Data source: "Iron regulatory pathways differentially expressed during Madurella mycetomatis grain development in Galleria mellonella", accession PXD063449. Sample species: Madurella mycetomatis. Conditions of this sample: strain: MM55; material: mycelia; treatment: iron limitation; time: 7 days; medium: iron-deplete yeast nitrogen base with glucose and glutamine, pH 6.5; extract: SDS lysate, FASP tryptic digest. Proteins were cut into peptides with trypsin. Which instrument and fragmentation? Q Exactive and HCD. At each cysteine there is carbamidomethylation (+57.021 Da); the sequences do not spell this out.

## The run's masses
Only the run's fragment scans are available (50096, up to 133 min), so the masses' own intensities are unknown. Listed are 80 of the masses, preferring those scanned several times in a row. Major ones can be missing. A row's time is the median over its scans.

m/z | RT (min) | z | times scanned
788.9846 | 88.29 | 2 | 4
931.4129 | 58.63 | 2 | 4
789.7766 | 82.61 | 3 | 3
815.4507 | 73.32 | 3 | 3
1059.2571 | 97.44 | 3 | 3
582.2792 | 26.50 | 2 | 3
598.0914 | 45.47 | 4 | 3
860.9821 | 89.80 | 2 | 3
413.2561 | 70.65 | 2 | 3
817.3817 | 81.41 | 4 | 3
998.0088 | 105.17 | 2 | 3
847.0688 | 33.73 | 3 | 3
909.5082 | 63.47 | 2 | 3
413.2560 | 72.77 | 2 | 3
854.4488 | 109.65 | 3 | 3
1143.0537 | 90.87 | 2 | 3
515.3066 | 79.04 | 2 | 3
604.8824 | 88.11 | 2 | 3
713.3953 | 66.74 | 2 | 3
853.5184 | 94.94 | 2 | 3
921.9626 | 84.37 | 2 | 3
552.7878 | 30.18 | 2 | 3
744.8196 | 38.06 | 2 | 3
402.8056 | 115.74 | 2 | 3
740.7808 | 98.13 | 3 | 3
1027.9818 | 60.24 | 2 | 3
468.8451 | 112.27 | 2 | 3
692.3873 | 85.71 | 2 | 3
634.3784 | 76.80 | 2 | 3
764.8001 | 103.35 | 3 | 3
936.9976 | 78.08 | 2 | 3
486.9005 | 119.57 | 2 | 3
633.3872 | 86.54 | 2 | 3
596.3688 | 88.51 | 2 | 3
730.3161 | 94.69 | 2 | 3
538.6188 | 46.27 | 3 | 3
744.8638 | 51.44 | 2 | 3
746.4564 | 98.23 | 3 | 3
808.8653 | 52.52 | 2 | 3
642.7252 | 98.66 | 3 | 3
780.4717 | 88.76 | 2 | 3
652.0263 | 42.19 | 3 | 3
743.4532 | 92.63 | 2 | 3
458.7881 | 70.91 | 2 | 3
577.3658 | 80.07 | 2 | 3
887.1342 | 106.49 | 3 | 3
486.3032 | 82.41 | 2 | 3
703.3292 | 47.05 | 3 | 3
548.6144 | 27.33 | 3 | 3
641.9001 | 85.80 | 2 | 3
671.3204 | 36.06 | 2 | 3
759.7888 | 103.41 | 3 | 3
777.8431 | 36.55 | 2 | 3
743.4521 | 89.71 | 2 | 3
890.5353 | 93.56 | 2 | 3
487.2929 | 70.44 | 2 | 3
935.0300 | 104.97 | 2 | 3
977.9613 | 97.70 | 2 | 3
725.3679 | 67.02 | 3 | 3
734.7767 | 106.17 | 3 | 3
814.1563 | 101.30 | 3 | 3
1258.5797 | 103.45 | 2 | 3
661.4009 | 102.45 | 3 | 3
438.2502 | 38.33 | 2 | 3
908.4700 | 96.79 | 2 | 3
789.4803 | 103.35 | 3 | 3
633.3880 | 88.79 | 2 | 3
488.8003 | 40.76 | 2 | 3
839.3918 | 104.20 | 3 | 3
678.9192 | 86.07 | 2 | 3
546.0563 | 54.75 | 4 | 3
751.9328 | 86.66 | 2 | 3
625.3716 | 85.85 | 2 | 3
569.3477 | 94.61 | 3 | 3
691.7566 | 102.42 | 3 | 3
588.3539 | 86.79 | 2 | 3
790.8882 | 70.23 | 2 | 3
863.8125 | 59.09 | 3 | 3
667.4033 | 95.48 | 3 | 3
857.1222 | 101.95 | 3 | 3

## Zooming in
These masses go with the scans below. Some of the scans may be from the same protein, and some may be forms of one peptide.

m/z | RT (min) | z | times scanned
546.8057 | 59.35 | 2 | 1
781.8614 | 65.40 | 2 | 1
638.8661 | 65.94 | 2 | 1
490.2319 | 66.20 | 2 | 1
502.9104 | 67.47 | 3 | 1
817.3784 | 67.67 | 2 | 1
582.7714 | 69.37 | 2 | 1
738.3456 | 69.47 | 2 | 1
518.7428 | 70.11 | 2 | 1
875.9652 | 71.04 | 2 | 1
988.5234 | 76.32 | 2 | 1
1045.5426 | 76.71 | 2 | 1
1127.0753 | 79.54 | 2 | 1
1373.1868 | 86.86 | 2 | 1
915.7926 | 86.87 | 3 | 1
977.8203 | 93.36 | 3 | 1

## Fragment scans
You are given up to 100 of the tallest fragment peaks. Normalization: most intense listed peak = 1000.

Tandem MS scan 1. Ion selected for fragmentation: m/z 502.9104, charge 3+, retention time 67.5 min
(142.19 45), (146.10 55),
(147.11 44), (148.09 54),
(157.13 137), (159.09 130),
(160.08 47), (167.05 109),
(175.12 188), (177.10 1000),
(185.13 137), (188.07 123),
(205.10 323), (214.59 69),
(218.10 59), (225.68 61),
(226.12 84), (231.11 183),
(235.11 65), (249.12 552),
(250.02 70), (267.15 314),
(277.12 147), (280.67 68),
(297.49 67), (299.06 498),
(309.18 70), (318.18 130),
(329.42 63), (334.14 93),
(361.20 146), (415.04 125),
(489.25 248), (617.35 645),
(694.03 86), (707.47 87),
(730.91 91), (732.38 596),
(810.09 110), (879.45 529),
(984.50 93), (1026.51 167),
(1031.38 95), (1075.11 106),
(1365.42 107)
Call: GFEFFFDKQWR
Probability: 99%
From: Elongation factor 1-gamma 1 (MMYC01_204766, A0A175W7C5)
Assignments: 177.10: a2; 617.35: y4; 732.38: y5; 249.12: internal-FE-CO; 879.45: y6; 205.10: b2; 489.25: y3; 175.12: y1; 1026.51: y7; 277.12: internal-FE; 361.20: y2; 159.09: immonium W; 334.14: b3; 309.18: y4++

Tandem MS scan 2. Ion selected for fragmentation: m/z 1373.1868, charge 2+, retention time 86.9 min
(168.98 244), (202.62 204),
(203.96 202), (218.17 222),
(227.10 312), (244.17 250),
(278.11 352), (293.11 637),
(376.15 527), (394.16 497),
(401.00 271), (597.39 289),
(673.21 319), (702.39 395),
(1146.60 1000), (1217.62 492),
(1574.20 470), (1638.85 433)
Call: YETVYNQPIYSAVAPEFSLLDTPK
Probability: 60%
Other contenders: other [40%]
From: Elongation factor 1-gamma 1 (MMYC01_204766, A0A175W7C5), if the peptide is right
Assignments: 1146.60: y10; 293.11: b2; 376.15: b3-H2O; 394.16: b3; 278.11: internal-YN; 227.10: internal-PE; 244.17: y2

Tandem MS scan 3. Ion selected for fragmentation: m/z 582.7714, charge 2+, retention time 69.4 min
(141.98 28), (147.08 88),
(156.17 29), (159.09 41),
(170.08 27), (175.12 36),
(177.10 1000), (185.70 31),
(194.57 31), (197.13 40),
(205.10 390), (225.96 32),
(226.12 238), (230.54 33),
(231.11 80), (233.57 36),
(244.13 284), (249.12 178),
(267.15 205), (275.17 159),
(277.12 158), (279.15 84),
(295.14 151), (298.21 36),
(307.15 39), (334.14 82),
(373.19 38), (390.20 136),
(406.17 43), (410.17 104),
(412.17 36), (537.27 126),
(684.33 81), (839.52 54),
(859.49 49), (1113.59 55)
Against scan 1, this peptide measures about 342.18 Da lighter. Shared peaks include that scan's b2 and b3. Shifted by that mass: scan 1's y3 to 147.08 (y1 here), y4 to 275.17 (y2 here), y5 to 390.20 (y3 here), y6 to 537.27 (y4 here), y7 to 684.33 (y5 here).
Call: GFEFFFDKQ
Probability: 99%
From: Elongation factor 1-gamma 1 (MMYC01_204766, A0A175W7C5)
Assignments: 177.10: a2; 205.10: b2; 244.13: internal-DK; 267.15: internal-FF-CO; 249.12: internal-FE-CO; 275.17: y2; 277.12: internal-FE; 295.14: internal-FF; 390.20: y3; 537.27: y4; 410.17: internal-FFD; 147.08: y1; 334.14: b3; 684.33: y5

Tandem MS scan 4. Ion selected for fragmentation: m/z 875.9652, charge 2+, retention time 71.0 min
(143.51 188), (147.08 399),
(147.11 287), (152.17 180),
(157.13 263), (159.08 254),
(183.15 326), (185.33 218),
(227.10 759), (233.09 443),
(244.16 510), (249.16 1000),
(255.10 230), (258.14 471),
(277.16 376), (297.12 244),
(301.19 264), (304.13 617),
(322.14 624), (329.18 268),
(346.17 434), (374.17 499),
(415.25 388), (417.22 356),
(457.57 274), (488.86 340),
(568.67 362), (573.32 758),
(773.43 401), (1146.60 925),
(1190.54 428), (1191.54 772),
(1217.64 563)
Call: IYSAVAPEFSLLDTPK
Probability: 90%
From: Elongation factor 1-gamma 1 (MMYC01_204766, A0A175W7C5)
Assignments: 249.16: a2; 1146.60: y10; 573.32: y5; 322.14: internal-YSA; 304.13: internal-YSA-H2O; 1217.64: y11; 244.16: y2; 374.17: internal-PEF; 258.14: internal-SAV; 346.17: b3-H2O; 773.43: y7; 277.16: b2; 417.22: b4-H2O; 147.11: y1; 329.18: internal-SAVA

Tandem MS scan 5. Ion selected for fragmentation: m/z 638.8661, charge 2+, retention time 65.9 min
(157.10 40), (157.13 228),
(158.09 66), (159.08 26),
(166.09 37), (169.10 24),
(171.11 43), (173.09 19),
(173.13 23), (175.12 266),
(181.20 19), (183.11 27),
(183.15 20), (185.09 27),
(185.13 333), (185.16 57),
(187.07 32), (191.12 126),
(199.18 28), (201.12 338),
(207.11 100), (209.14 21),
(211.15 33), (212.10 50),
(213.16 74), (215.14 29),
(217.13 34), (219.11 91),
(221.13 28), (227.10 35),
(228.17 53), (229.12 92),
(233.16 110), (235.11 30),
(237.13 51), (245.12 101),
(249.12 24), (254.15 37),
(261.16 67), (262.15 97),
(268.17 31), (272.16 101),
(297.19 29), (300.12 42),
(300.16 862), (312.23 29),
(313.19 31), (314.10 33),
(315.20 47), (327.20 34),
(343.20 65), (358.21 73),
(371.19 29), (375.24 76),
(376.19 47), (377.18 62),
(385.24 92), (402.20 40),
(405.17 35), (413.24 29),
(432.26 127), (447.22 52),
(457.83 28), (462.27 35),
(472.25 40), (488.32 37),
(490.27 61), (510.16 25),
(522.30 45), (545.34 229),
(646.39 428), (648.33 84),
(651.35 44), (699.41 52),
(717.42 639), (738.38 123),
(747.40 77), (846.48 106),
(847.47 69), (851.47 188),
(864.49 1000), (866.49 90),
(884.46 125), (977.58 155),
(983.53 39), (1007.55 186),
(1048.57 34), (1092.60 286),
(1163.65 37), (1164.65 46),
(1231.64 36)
Call: LADIFATGIISR
Probability: 99%
From: Elongation factor 1-gamma 1 (MMYC01_204766, A0A175W7C5)
Assignments: 864.49: y8; 300.16: b3; 717.42: y7; 646.39: y6; 201.12: internal-IS; 185.13: b2; 1092.60: y10; 175.12: y1; 545.34: y5; 157.13: a2; 977.58: y9; 191.12: internal-FA-CO; 233.16: internal-IF-CO; 846.48: y8-H2O; 245.12: y2-NH3; 272.16: a3; 262.15: y2; 229.12: internal-DI; 385.24: a4; 219.11: internal-FA; 375.24: y3; 358.21: y3-NH3; 847.47: y8-NH3; 261.16: internal-IF; 158.09: y1-NH3; 343.20: internal-ATGI; 377.18: internal-FATG; 699.41: y7-H2O; 447.22: internal-ADIF; 376.19: internal-DIF; 1164.65: y11 M+1; 171.11: internal-GI; 1163.65: y11; 488.32: y4; 187.07: internal-AD; 413.24: b4; 183.11: internal-IS-H2O; 159.08: internal-TG; 173.13: internal-IS-CO; 173.09: internal-AT

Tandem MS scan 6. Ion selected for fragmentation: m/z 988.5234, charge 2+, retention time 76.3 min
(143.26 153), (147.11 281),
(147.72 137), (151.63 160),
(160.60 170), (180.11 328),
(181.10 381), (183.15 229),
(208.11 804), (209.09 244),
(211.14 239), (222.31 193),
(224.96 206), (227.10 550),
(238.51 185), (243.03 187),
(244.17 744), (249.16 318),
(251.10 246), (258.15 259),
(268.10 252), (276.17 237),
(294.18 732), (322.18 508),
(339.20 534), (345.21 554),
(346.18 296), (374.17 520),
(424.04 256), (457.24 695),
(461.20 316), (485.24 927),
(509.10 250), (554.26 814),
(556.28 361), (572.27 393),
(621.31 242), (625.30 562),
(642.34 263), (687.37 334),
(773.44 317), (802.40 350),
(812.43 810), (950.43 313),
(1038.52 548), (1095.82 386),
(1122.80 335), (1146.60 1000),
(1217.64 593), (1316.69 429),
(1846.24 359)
Relative to scan 4, this peptide measures about 225.12 Da heavier. Shared peaks include scan 4's y1, y2, y7, y10 and y11.
Call: QPIYSAVAPEFSLLDTPK
Probability: 90%
From: Elongation factor 1-gamma 1 (MMYC01_204766, A0A175W7C5)
Assignments: 1146.60: y10; 485.24: b4-NH3; 812.43: b8-H2O; 208.11: b2-H2O; 244.17: y2; 1217.64: y11; 345.21: y3; 227.10: internal-PE; 1038.52: b10-H2O; 339.20: b3; 374.17: internal-PEF; 322.18: b3-NH3; 1316.69: y12; 572.27: b5-NH3; 687.37: internal-PEFSLL; 773.44: y7; 461.20: internal-PEFS; 147.11: y1; 258.15: internal-SAV; 251.10: internal-YS; 209.09: b2-NH3; 211.14: internal-PI; 183.15: internal-PI-CO

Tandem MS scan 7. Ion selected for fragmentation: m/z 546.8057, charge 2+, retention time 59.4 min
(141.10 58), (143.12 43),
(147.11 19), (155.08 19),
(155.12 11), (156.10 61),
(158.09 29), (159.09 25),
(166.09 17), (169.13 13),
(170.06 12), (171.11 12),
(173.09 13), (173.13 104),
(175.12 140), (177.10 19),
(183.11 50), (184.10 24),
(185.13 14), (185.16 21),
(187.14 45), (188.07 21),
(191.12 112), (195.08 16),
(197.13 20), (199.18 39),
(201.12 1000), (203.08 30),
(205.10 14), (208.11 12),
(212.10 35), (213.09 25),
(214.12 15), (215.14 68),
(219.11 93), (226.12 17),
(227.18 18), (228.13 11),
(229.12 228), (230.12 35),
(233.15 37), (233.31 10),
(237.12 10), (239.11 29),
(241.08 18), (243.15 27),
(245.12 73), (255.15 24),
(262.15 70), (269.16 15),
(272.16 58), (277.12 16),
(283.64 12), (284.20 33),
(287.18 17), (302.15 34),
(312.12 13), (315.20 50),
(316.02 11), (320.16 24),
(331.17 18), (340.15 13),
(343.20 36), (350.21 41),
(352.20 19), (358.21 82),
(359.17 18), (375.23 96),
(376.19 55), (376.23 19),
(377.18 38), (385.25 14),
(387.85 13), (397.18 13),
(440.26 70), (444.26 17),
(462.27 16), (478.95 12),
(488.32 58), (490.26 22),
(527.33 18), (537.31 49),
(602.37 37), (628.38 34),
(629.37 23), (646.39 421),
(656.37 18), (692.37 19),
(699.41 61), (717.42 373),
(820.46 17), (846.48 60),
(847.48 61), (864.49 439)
Against scan 5, the neutral mass is about 184.12 Da lighter. Shared peaks include scan 5's y1, y2, y3, y4, y6, y7 and y8. Moved by the same mass: that scan's b4 to 229.12 (b2 here).
Call: DIFATGIISR
Probability: 99%
From: Elongation factor 1-gamma 1 (MMYC01_204766, A0A175W7C5)
Assignments: 201.12: a2; 864.49: y8; 646.39: y6; 717.42: y7; 229.12: b2; 175.12: y1; 191.12: internal-FA-CO; 375.23: y3; 219.11: internal-FA; 358.21: y3-NH3; 245.12: y2-NH3; 262.15: y2; 699.41: y7-H2O; 847.48: y8-H2O M+1; 846.48: y8-H2O; 272.16: internal-TGI; 488.32: y4; 376.19: b3; 143.12: internal-GI-CO; 350.21: y7-H2O++; 199.18: internal-II-CO; 377.18: internal-FATG; 343.20: internal-ATGI; 628.38: y6-H2O; 302.15: internal-FAT-H2O; 284.20: internal-GII; 158.09: y1-NH3; 320.16: internal-FAT; 629.37: y6-NH3; 155.08: internal-AT-H2O; 227.18: internal-II; 527.33: y5-H2O; 385.25: internal-TGII; 173.09: internal-AT; 171.11: internal-GI

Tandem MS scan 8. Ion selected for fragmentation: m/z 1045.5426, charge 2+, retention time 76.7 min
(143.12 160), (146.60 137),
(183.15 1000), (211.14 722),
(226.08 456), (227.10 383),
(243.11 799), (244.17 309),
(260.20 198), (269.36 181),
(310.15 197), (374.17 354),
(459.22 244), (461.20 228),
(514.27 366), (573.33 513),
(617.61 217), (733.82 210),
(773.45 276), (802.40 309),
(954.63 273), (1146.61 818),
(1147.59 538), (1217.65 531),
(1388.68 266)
Against scan 6, the neutral mass is about 114.04 Da heavier. Shared peaks include scan 6's y2, y7, y10 and y11.
Call: NQPIYSAVAPEFSLLDTPK
Probability: 90%
From: Elongation factor 1-gamma 1 (MMYC01_204766, A0A175W7C5)
Assignments: 1146.61: y10; 243.11: b2; 1217.65: y11; 573.33: y5; 226.08: b2-NH3; 374.17: internal-PEF; 244.17: y2; 773.45: y7; 461.20: internal-PEFS

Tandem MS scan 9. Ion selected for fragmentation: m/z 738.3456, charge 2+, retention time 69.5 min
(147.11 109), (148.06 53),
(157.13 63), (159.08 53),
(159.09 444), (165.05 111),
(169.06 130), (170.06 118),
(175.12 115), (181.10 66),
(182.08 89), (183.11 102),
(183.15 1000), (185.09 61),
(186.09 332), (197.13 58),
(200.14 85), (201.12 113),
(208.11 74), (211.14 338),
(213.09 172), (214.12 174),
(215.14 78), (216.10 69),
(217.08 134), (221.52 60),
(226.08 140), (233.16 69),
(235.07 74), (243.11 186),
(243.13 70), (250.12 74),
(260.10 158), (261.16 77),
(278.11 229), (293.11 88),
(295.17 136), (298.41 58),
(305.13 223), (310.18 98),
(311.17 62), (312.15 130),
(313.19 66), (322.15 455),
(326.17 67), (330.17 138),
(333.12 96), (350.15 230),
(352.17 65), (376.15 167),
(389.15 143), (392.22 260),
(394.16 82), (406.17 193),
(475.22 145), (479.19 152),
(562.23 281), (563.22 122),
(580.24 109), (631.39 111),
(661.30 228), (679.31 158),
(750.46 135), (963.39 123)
Call: WYETVYNQPIY
Probability: 99%
From: Elongation factor 1-gamma 1 (MMYC01_204766, A0A175W7C5)
Assignments: 322.15: a2; 159.09: immonium W; 562.23: b4-H2O; 392.22: y3; 350.15: b2; 661.30: b5-H2O; 406.17: internal-YNQ; 376.15: internal-YET-H2O; 679.31: b5; 479.19: b3; 330.17: internal-ETV; 295.17: y2; 312.15: internal-ETV-H2O; 580.24: b4; 182.08: y1; 394.16: internal-YET

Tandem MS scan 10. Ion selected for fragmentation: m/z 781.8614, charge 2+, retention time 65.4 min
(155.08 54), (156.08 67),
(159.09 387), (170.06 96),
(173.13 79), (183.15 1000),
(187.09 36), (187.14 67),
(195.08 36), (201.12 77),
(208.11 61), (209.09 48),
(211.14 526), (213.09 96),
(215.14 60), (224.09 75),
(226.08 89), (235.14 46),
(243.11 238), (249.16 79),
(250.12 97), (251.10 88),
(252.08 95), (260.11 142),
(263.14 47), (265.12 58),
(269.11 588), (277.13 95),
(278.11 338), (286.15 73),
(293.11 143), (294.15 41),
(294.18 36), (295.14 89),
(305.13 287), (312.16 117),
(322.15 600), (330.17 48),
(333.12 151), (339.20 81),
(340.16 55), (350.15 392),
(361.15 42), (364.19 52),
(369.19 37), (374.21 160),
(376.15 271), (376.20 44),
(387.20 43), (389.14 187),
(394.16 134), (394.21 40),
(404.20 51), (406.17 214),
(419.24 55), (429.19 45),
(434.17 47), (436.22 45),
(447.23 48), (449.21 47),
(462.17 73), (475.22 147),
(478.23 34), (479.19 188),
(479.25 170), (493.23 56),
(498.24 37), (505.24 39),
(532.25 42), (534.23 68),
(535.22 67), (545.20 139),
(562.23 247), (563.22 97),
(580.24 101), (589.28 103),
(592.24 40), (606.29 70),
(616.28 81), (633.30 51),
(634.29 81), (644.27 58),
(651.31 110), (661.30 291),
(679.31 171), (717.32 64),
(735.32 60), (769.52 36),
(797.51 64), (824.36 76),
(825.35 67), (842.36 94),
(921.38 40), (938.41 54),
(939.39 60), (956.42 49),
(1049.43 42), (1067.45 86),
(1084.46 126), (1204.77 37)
Relative to scan 9, this peptide measures about 87.03 Da heavier. Recurring here: scan 9's b2, b3, b4 and b5. Shifted by that mass: that scan's y1 to 269.11 (y2 here), y3 to 479.25 (y4 here).
Call: WYETVYNQPIYS
Probability: 99%
From: Elongation factor 1-gamma 1 (MMYC01_204766, A0A175W7C5)
Assignments: 322.15: a2; 269.11: y2; 350.15: b2; 159.09: immonium W; 661.30: b5-H2O; 376.15: internal-YET-H2O; 562.23: b4-H2O; 406.17: internal-YNQ; 479.19: b3; 679.31: b5; 479.25: y4; 374.21: internal-PIY; 394.16: internal-YET; 312.16: internal-ETV-H2O; 651.31: a5; 580.24: b4; 251.10: y2-H2O; 1067.45: b8-NH3; 339.20: internal-QPI; 824.36: b6-H2O; 939.39: b7-NH3; 493.23: internal-YETV; 340.16: internal-NQP; 938.41: b7-H2O; 364.19: y3-H2O; 330.17: internal-ETV; 478.23: internal-TVYN

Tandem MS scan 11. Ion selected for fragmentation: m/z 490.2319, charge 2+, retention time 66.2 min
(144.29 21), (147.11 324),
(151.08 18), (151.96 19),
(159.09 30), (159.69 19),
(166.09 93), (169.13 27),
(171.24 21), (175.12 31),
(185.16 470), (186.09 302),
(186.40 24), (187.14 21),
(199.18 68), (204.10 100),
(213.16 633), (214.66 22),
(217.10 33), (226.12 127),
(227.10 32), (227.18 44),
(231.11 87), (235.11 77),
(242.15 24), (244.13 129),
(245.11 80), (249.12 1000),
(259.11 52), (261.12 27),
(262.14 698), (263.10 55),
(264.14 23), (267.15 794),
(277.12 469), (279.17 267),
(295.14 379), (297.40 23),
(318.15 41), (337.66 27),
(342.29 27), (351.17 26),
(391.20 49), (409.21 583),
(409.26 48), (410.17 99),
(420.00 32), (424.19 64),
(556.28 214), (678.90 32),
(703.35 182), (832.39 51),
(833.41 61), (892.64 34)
Call: FEFFFDK
Probability: 99%
From: Elongation factor 1-gamma 1 (MMYC01_204766, A0A175W7C5)
Assignments: 249.12: a2; 267.15: internal-FF-CO; 262.14: y2; 409.21: y3; 277.12: b2; 295.14: internal-FF; 147.11: y1; 556.28: y4; 703.35: y5; 244.13: y2-H2O; 410.17: internal-FFD; 245.11: y2-NH3; 235.11: internal-FD-CO; 424.19: b3; 263.10: internal-FD; 259.11: b2-H2O; 832.39: y6; 391.20: y3-H2O

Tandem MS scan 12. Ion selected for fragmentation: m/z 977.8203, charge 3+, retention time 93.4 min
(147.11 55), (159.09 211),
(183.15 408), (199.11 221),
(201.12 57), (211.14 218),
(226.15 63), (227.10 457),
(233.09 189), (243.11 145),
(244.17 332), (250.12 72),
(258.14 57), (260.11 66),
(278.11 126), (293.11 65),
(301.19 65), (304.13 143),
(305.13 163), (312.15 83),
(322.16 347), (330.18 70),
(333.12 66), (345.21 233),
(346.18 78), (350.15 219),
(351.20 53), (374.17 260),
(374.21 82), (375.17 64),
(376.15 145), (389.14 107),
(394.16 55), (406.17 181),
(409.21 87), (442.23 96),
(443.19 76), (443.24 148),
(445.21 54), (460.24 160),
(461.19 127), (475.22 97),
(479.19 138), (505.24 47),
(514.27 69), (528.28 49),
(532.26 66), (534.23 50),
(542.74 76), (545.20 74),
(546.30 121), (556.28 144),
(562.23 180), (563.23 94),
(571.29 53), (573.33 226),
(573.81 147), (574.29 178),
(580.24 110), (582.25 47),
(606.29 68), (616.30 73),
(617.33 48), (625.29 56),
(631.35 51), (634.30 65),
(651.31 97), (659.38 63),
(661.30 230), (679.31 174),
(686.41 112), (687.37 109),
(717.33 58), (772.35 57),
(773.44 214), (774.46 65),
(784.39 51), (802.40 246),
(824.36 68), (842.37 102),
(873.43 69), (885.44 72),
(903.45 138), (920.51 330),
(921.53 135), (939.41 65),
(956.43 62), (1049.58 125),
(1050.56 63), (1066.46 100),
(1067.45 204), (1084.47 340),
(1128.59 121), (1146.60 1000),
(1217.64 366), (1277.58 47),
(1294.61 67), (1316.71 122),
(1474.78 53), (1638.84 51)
Compared with scan 8, this peptide measures about 841.37 Da heavier. Recurring here: that scan's y2, y5, y7, y10 and y11. Shifted by that mass: that scan's b2 to 1084.47 (b8 here).
Call: WYETVYNQPIYSAVAPEFSLLDTPK
Probability: 99%
From: Elongation factor 1-gamma 1 (MMYC01_204766, A0A175W7C5)
Assignments: 1146.60: y10; 227.10: internal-PE; 183.15: internal-PI-CO; 1217.64: y11; 322.16: a2; 1084.47: b8; 244.17: y2; 920.51: y8; 374.17: internal-PEF; 345.21: y3; 661.30: b5-H2O; 573.33: y5; 199.11: internal-TP; 350.15: b2; 211.14: internal-PI; 773.44: y7; 159.09: immonium W; 1067.45: b8-NH3; 406.17: internal-YNQ; 562.23: b4-H2O; 679.31: b5; 460.24: y4; 573.81: y10++; 376.15: internal-YET-H2O; 243.11: internal-NQ; 479.19: b3; 278.11: internal-YN; 1316.71: y12; 1128.59: y10-H2O; 686.41: y6; 580.24: b4; 687.37: internal-PEFSLL; 842.37: b6; 1066.46: b8-H2O; 651.31: a5; 442.23: y4-H2O; 374.21: internal-PIY; 824.36: b6-H2O; 1294.61: b10; 293.11: internal-YE; 226.15: y2-H2O; 201.12: internal-TV; 258.14: internal-SAV; 394.16: internal-YET; 147.11: y1; 445.21: internal-APEF; 1474.78: y14; 631.35: internal-PIYSAV; 505.24: internal-VYNQ; 1277.58: b10-NH3

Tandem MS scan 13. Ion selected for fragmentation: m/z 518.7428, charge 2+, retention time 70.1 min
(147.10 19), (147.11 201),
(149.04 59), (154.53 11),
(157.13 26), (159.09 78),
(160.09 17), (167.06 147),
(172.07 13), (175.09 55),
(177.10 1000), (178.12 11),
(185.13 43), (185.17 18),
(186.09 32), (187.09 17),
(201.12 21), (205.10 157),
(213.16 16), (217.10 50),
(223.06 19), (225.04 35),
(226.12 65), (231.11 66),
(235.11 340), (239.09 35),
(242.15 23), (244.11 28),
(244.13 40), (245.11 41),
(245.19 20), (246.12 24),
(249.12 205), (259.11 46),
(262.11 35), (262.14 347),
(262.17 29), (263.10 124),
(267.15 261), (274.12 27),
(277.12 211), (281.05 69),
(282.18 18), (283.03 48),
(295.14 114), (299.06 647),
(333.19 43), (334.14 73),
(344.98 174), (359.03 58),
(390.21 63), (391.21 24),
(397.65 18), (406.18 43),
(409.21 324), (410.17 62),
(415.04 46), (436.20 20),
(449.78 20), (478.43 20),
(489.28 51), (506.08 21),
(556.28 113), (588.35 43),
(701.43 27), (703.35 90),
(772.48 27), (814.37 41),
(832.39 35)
Compared with scan 11, the neutral mass is about 57.02 Da heavier. The peaks in common include scan 11's y1, y2, y3, y4, y5 and y6. Shifted by that mass: that scan's b2 to 334.14 (b3 here).
Call: GFEFFFDK
Probability: 99%
From: Elongation factor 1-gamma 1 (MMYC01_204766, A0A175W7C5)
Assignments: 177.10: a2; 262.14: y2; 409.21: y3; 147.11: y1; 205.10: b2; 556.28: y4; 703.35: y5; 334.14: b3; 410.17: internal-FFD; 814.37: y6-H2O; 245.11: y2-NH3; 244.13: y2-H2O; 832.39: y6; 187.09: b2-H2O

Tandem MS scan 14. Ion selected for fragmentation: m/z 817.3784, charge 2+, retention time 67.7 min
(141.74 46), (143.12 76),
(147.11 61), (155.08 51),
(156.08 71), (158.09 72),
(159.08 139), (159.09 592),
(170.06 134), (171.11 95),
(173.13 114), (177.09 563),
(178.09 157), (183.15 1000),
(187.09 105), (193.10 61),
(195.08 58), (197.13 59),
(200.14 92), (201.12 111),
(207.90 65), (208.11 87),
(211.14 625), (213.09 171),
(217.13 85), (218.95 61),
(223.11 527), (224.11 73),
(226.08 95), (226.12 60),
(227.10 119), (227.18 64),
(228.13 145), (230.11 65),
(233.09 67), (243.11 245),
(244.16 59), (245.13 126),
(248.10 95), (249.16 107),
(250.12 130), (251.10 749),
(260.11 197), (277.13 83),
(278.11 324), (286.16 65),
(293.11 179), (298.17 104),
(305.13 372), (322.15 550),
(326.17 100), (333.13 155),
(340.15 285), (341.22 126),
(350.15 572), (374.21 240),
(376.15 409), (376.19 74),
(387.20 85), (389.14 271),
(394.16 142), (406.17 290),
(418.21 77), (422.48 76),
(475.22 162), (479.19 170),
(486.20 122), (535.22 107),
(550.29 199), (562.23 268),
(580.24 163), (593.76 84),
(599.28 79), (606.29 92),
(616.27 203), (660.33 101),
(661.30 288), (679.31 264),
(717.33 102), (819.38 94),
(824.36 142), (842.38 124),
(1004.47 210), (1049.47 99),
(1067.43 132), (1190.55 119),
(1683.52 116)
Compared with scan 10, this peptide measures about 71.03 Da heavier. Recurring here: that scan's b2, b3, b4 and b5. Shifted by that mass: scan 10's y2 to 340.15 (y3 here), y4 to 550.29 (y5 here).
Call: WYETVYNQPIYSA
Probability: 99%
From: Elongation factor 1-gamma 1 (MMYC01_204766, A0A175W7C5)
Assignments: 159.09: immonium W; 350.15: b2; 177.09: y2; 322.15: a2; 376.15: internal-YET-H2O; 406.17: internal-YNQ; 661.30: b5-H2O; 340.15: y3; 562.23: b4-H2O; 679.31: b5; 374.21: internal-PIY; 550.29: y5; 479.19: b3; 580.24: b4; 394.16: internal-YET; 824.36: b6-H2O; 159.08: y2-H2O; 842.38: b6

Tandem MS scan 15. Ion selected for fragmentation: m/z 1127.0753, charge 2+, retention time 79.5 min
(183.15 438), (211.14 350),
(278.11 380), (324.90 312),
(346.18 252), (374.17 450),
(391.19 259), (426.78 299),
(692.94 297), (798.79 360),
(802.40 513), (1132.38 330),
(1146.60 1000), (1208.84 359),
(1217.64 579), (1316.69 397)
Relative to scan 6, this peptide measures about 277.10 Da heavier. Recurring here: scan 6's y10, y11 and y12.
Call: YNQPIYSAVAPEFSLLDTPK
Probability: 60%
Other contenders: other [40%]
From: Elongation factor 1-gamma 1 (MMYC01_204766, A0A175W7C5), if the peptide is right
Assignments: 1146.60: y10; 1217.64: y11; 374.17: internal-PEF; 1316.69: y12; 278.11: b2

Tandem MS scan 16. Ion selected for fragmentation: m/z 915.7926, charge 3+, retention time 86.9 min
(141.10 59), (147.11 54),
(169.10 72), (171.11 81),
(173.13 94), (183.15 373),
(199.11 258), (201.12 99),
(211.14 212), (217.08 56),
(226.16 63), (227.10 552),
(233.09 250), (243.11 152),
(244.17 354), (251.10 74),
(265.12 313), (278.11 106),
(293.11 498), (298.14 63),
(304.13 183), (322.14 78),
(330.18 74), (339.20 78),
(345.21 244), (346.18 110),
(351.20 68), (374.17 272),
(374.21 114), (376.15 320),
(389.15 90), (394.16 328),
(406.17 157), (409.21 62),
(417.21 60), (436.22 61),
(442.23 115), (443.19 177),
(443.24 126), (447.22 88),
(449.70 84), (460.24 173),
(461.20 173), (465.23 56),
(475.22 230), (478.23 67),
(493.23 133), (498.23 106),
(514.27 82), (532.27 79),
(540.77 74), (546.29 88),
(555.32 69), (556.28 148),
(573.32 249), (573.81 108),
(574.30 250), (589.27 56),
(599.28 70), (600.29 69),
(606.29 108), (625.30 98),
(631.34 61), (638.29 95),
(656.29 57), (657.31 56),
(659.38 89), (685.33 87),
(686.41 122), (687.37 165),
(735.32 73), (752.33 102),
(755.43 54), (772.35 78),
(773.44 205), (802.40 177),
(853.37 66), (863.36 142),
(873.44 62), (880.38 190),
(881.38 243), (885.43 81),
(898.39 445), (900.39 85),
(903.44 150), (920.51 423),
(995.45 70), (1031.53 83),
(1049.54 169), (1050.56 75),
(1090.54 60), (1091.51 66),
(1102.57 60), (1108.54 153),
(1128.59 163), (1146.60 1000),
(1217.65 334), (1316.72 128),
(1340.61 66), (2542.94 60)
Compared with scan 12, this peptide measures about 186.08 Da lighter. Shared peaks include scan 12's y5, y6, y7, y8, y10, y10++, y11 and y12. Shifted by that mass: scan 12's b3 to 293.11 (b2 here), b4 to 394.16 (b3 here), b5 to 493.23 (b4 here), b6 to 656.29 (b5 here), b8 to 898.39 (b7 here).
Call: YETVYNQPIYSAVAPEFSLLDTPK
Probability: 99%
From: Elongation factor 1-gamma 1 (MMYC01_204766, A0A175W7C5)
Assignments: 1146.60: y10; 227.10: internal-PE; 293.11: b2; 898.39: b7; 920.51: y8; 183.15: internal-PI-CO; 244.17: y2; 1217.65: y11; 394.16: b3; 376.15: b3-H2O; 265.12: a2; 374.17: internal-PEF; 199.11: internal-TP; 233.09: internal-YS-H2O; 573.32: y5; 345.21: y3; 881.38: b7-NH3; 475.22: b4-H2O; 211.14: internal-PI; 773.44: y7; 880.38: b7-H2O; 304.13: internal-YSA-H2O; 460.24: y4; 1049.54: y9; 687.37: internal-PEFSLL; 1128.59: y10-H2O; 406.17: internal-YNQ; 1108.54: b9; 243.11: internal-NQ; 493.23: b4; 1316.72: y12; 686.41: y6; 442.23: y4-H2O; 374.21: internal-PIY; 573.81: y10++; 278.11: internal-YN; 752.33: b6-H2O; 201.12: internal-TV; 638.29: b5-H2O; 173.13: internal-TV-CO; 171.11: internal-AV; 532.27: internal-PIYSA; 322.14: internal-YSA; 339.20: internal-QPI; 251.10: internal-YS; 169.10: internal-AP; 995.45: b8; 555.32: y5-H2O; 478.23: internal-TVYN; 1091.51: b9-NH3; 1340.61: b11-H2O; 298.14: internal-APE; 226.16: y2-H2O; 141.10: internal-AP-CO; 656.29: b5; 217.08: internal-DT; 465.23: a4; 147.11: y1; 755.43: y7-H2O

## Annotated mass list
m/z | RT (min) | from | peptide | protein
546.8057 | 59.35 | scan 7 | DIFATGIISR | Elongation factor 1-gamma 1 (A0A175W7C5)
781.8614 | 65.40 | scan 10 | WYETVYNQPIYS | Elongation factor 1-gamma 1 (A0A175W7C5)
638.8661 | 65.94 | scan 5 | LADIFATGIISR | Elongation factor 1-gamma 1 (A0A175W7C5)
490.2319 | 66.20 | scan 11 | FEFFFDK | Elongation factor 1-gamma 1 (A0A175W7C5)
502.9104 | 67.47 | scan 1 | GFEFFFDKQWR | Elongation factor 1-gamma 1 (A0A175W7C5)
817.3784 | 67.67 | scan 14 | WYETVYNQPIYSA | Elongation factor 1-gamma 1 (A0A175W7C5)
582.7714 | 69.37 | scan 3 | GFEFFFDKQ | Elongation factor 1-gamma 1 (A0A175W7C5)
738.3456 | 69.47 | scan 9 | WYETVYNQPIY | Elongation factor 1-gamma 1 (A0A175W7C5)
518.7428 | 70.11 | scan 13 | GFEFFFDK | Elongation factor 1-gamma 1 (A0A175W7C5)
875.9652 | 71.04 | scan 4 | IYSAVAPEFSLLDTPK | Elongation factor 1-gamma 1 (A0A175W7C5)
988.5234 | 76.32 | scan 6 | QPIYSAVAPEFSLLDTPK | Elongation factor 1-gamma 1 (A0A175W7C5)
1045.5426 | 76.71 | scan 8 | NQPIYSAVAPEFSLLDTPK | Elongation factor 1-gamma 1 (A0A175W7C5)
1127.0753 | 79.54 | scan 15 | YNQPIYSAVAPEFSLLDTPK (uncertain) | Elongation factor 1-gamma 1 (A0A175W7C5), if the peptide is right
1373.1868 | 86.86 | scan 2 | YETVYNQPIYSAVAPEFSLLDTPK (uncertain) | Elongation factor 1-gamma 1 (A0A175W7C5), if the peptide is right
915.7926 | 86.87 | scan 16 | YETVYNQPIYSAVAPEFSLLDTPK | Elongation factor 1-gamma 1 (A0A175W7C5)
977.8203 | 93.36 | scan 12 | WYETVYNQPIYSAVAPEFSLLDTPK | Elongation factor 1-gamma 1 (A0A175W7C5)

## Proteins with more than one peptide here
- Scans 1, 3, 4, 5, 6, 7, 8, 9, 10, 11, 12, 13, 14 and 16: 14 peptides of Elongation factor 1-gamma 1 (MMYC01_204766, A0A175W7C5). These scans cover residues 157-179 and 188-212 of its 407 residues. Scans 2 and 15 may belong here too.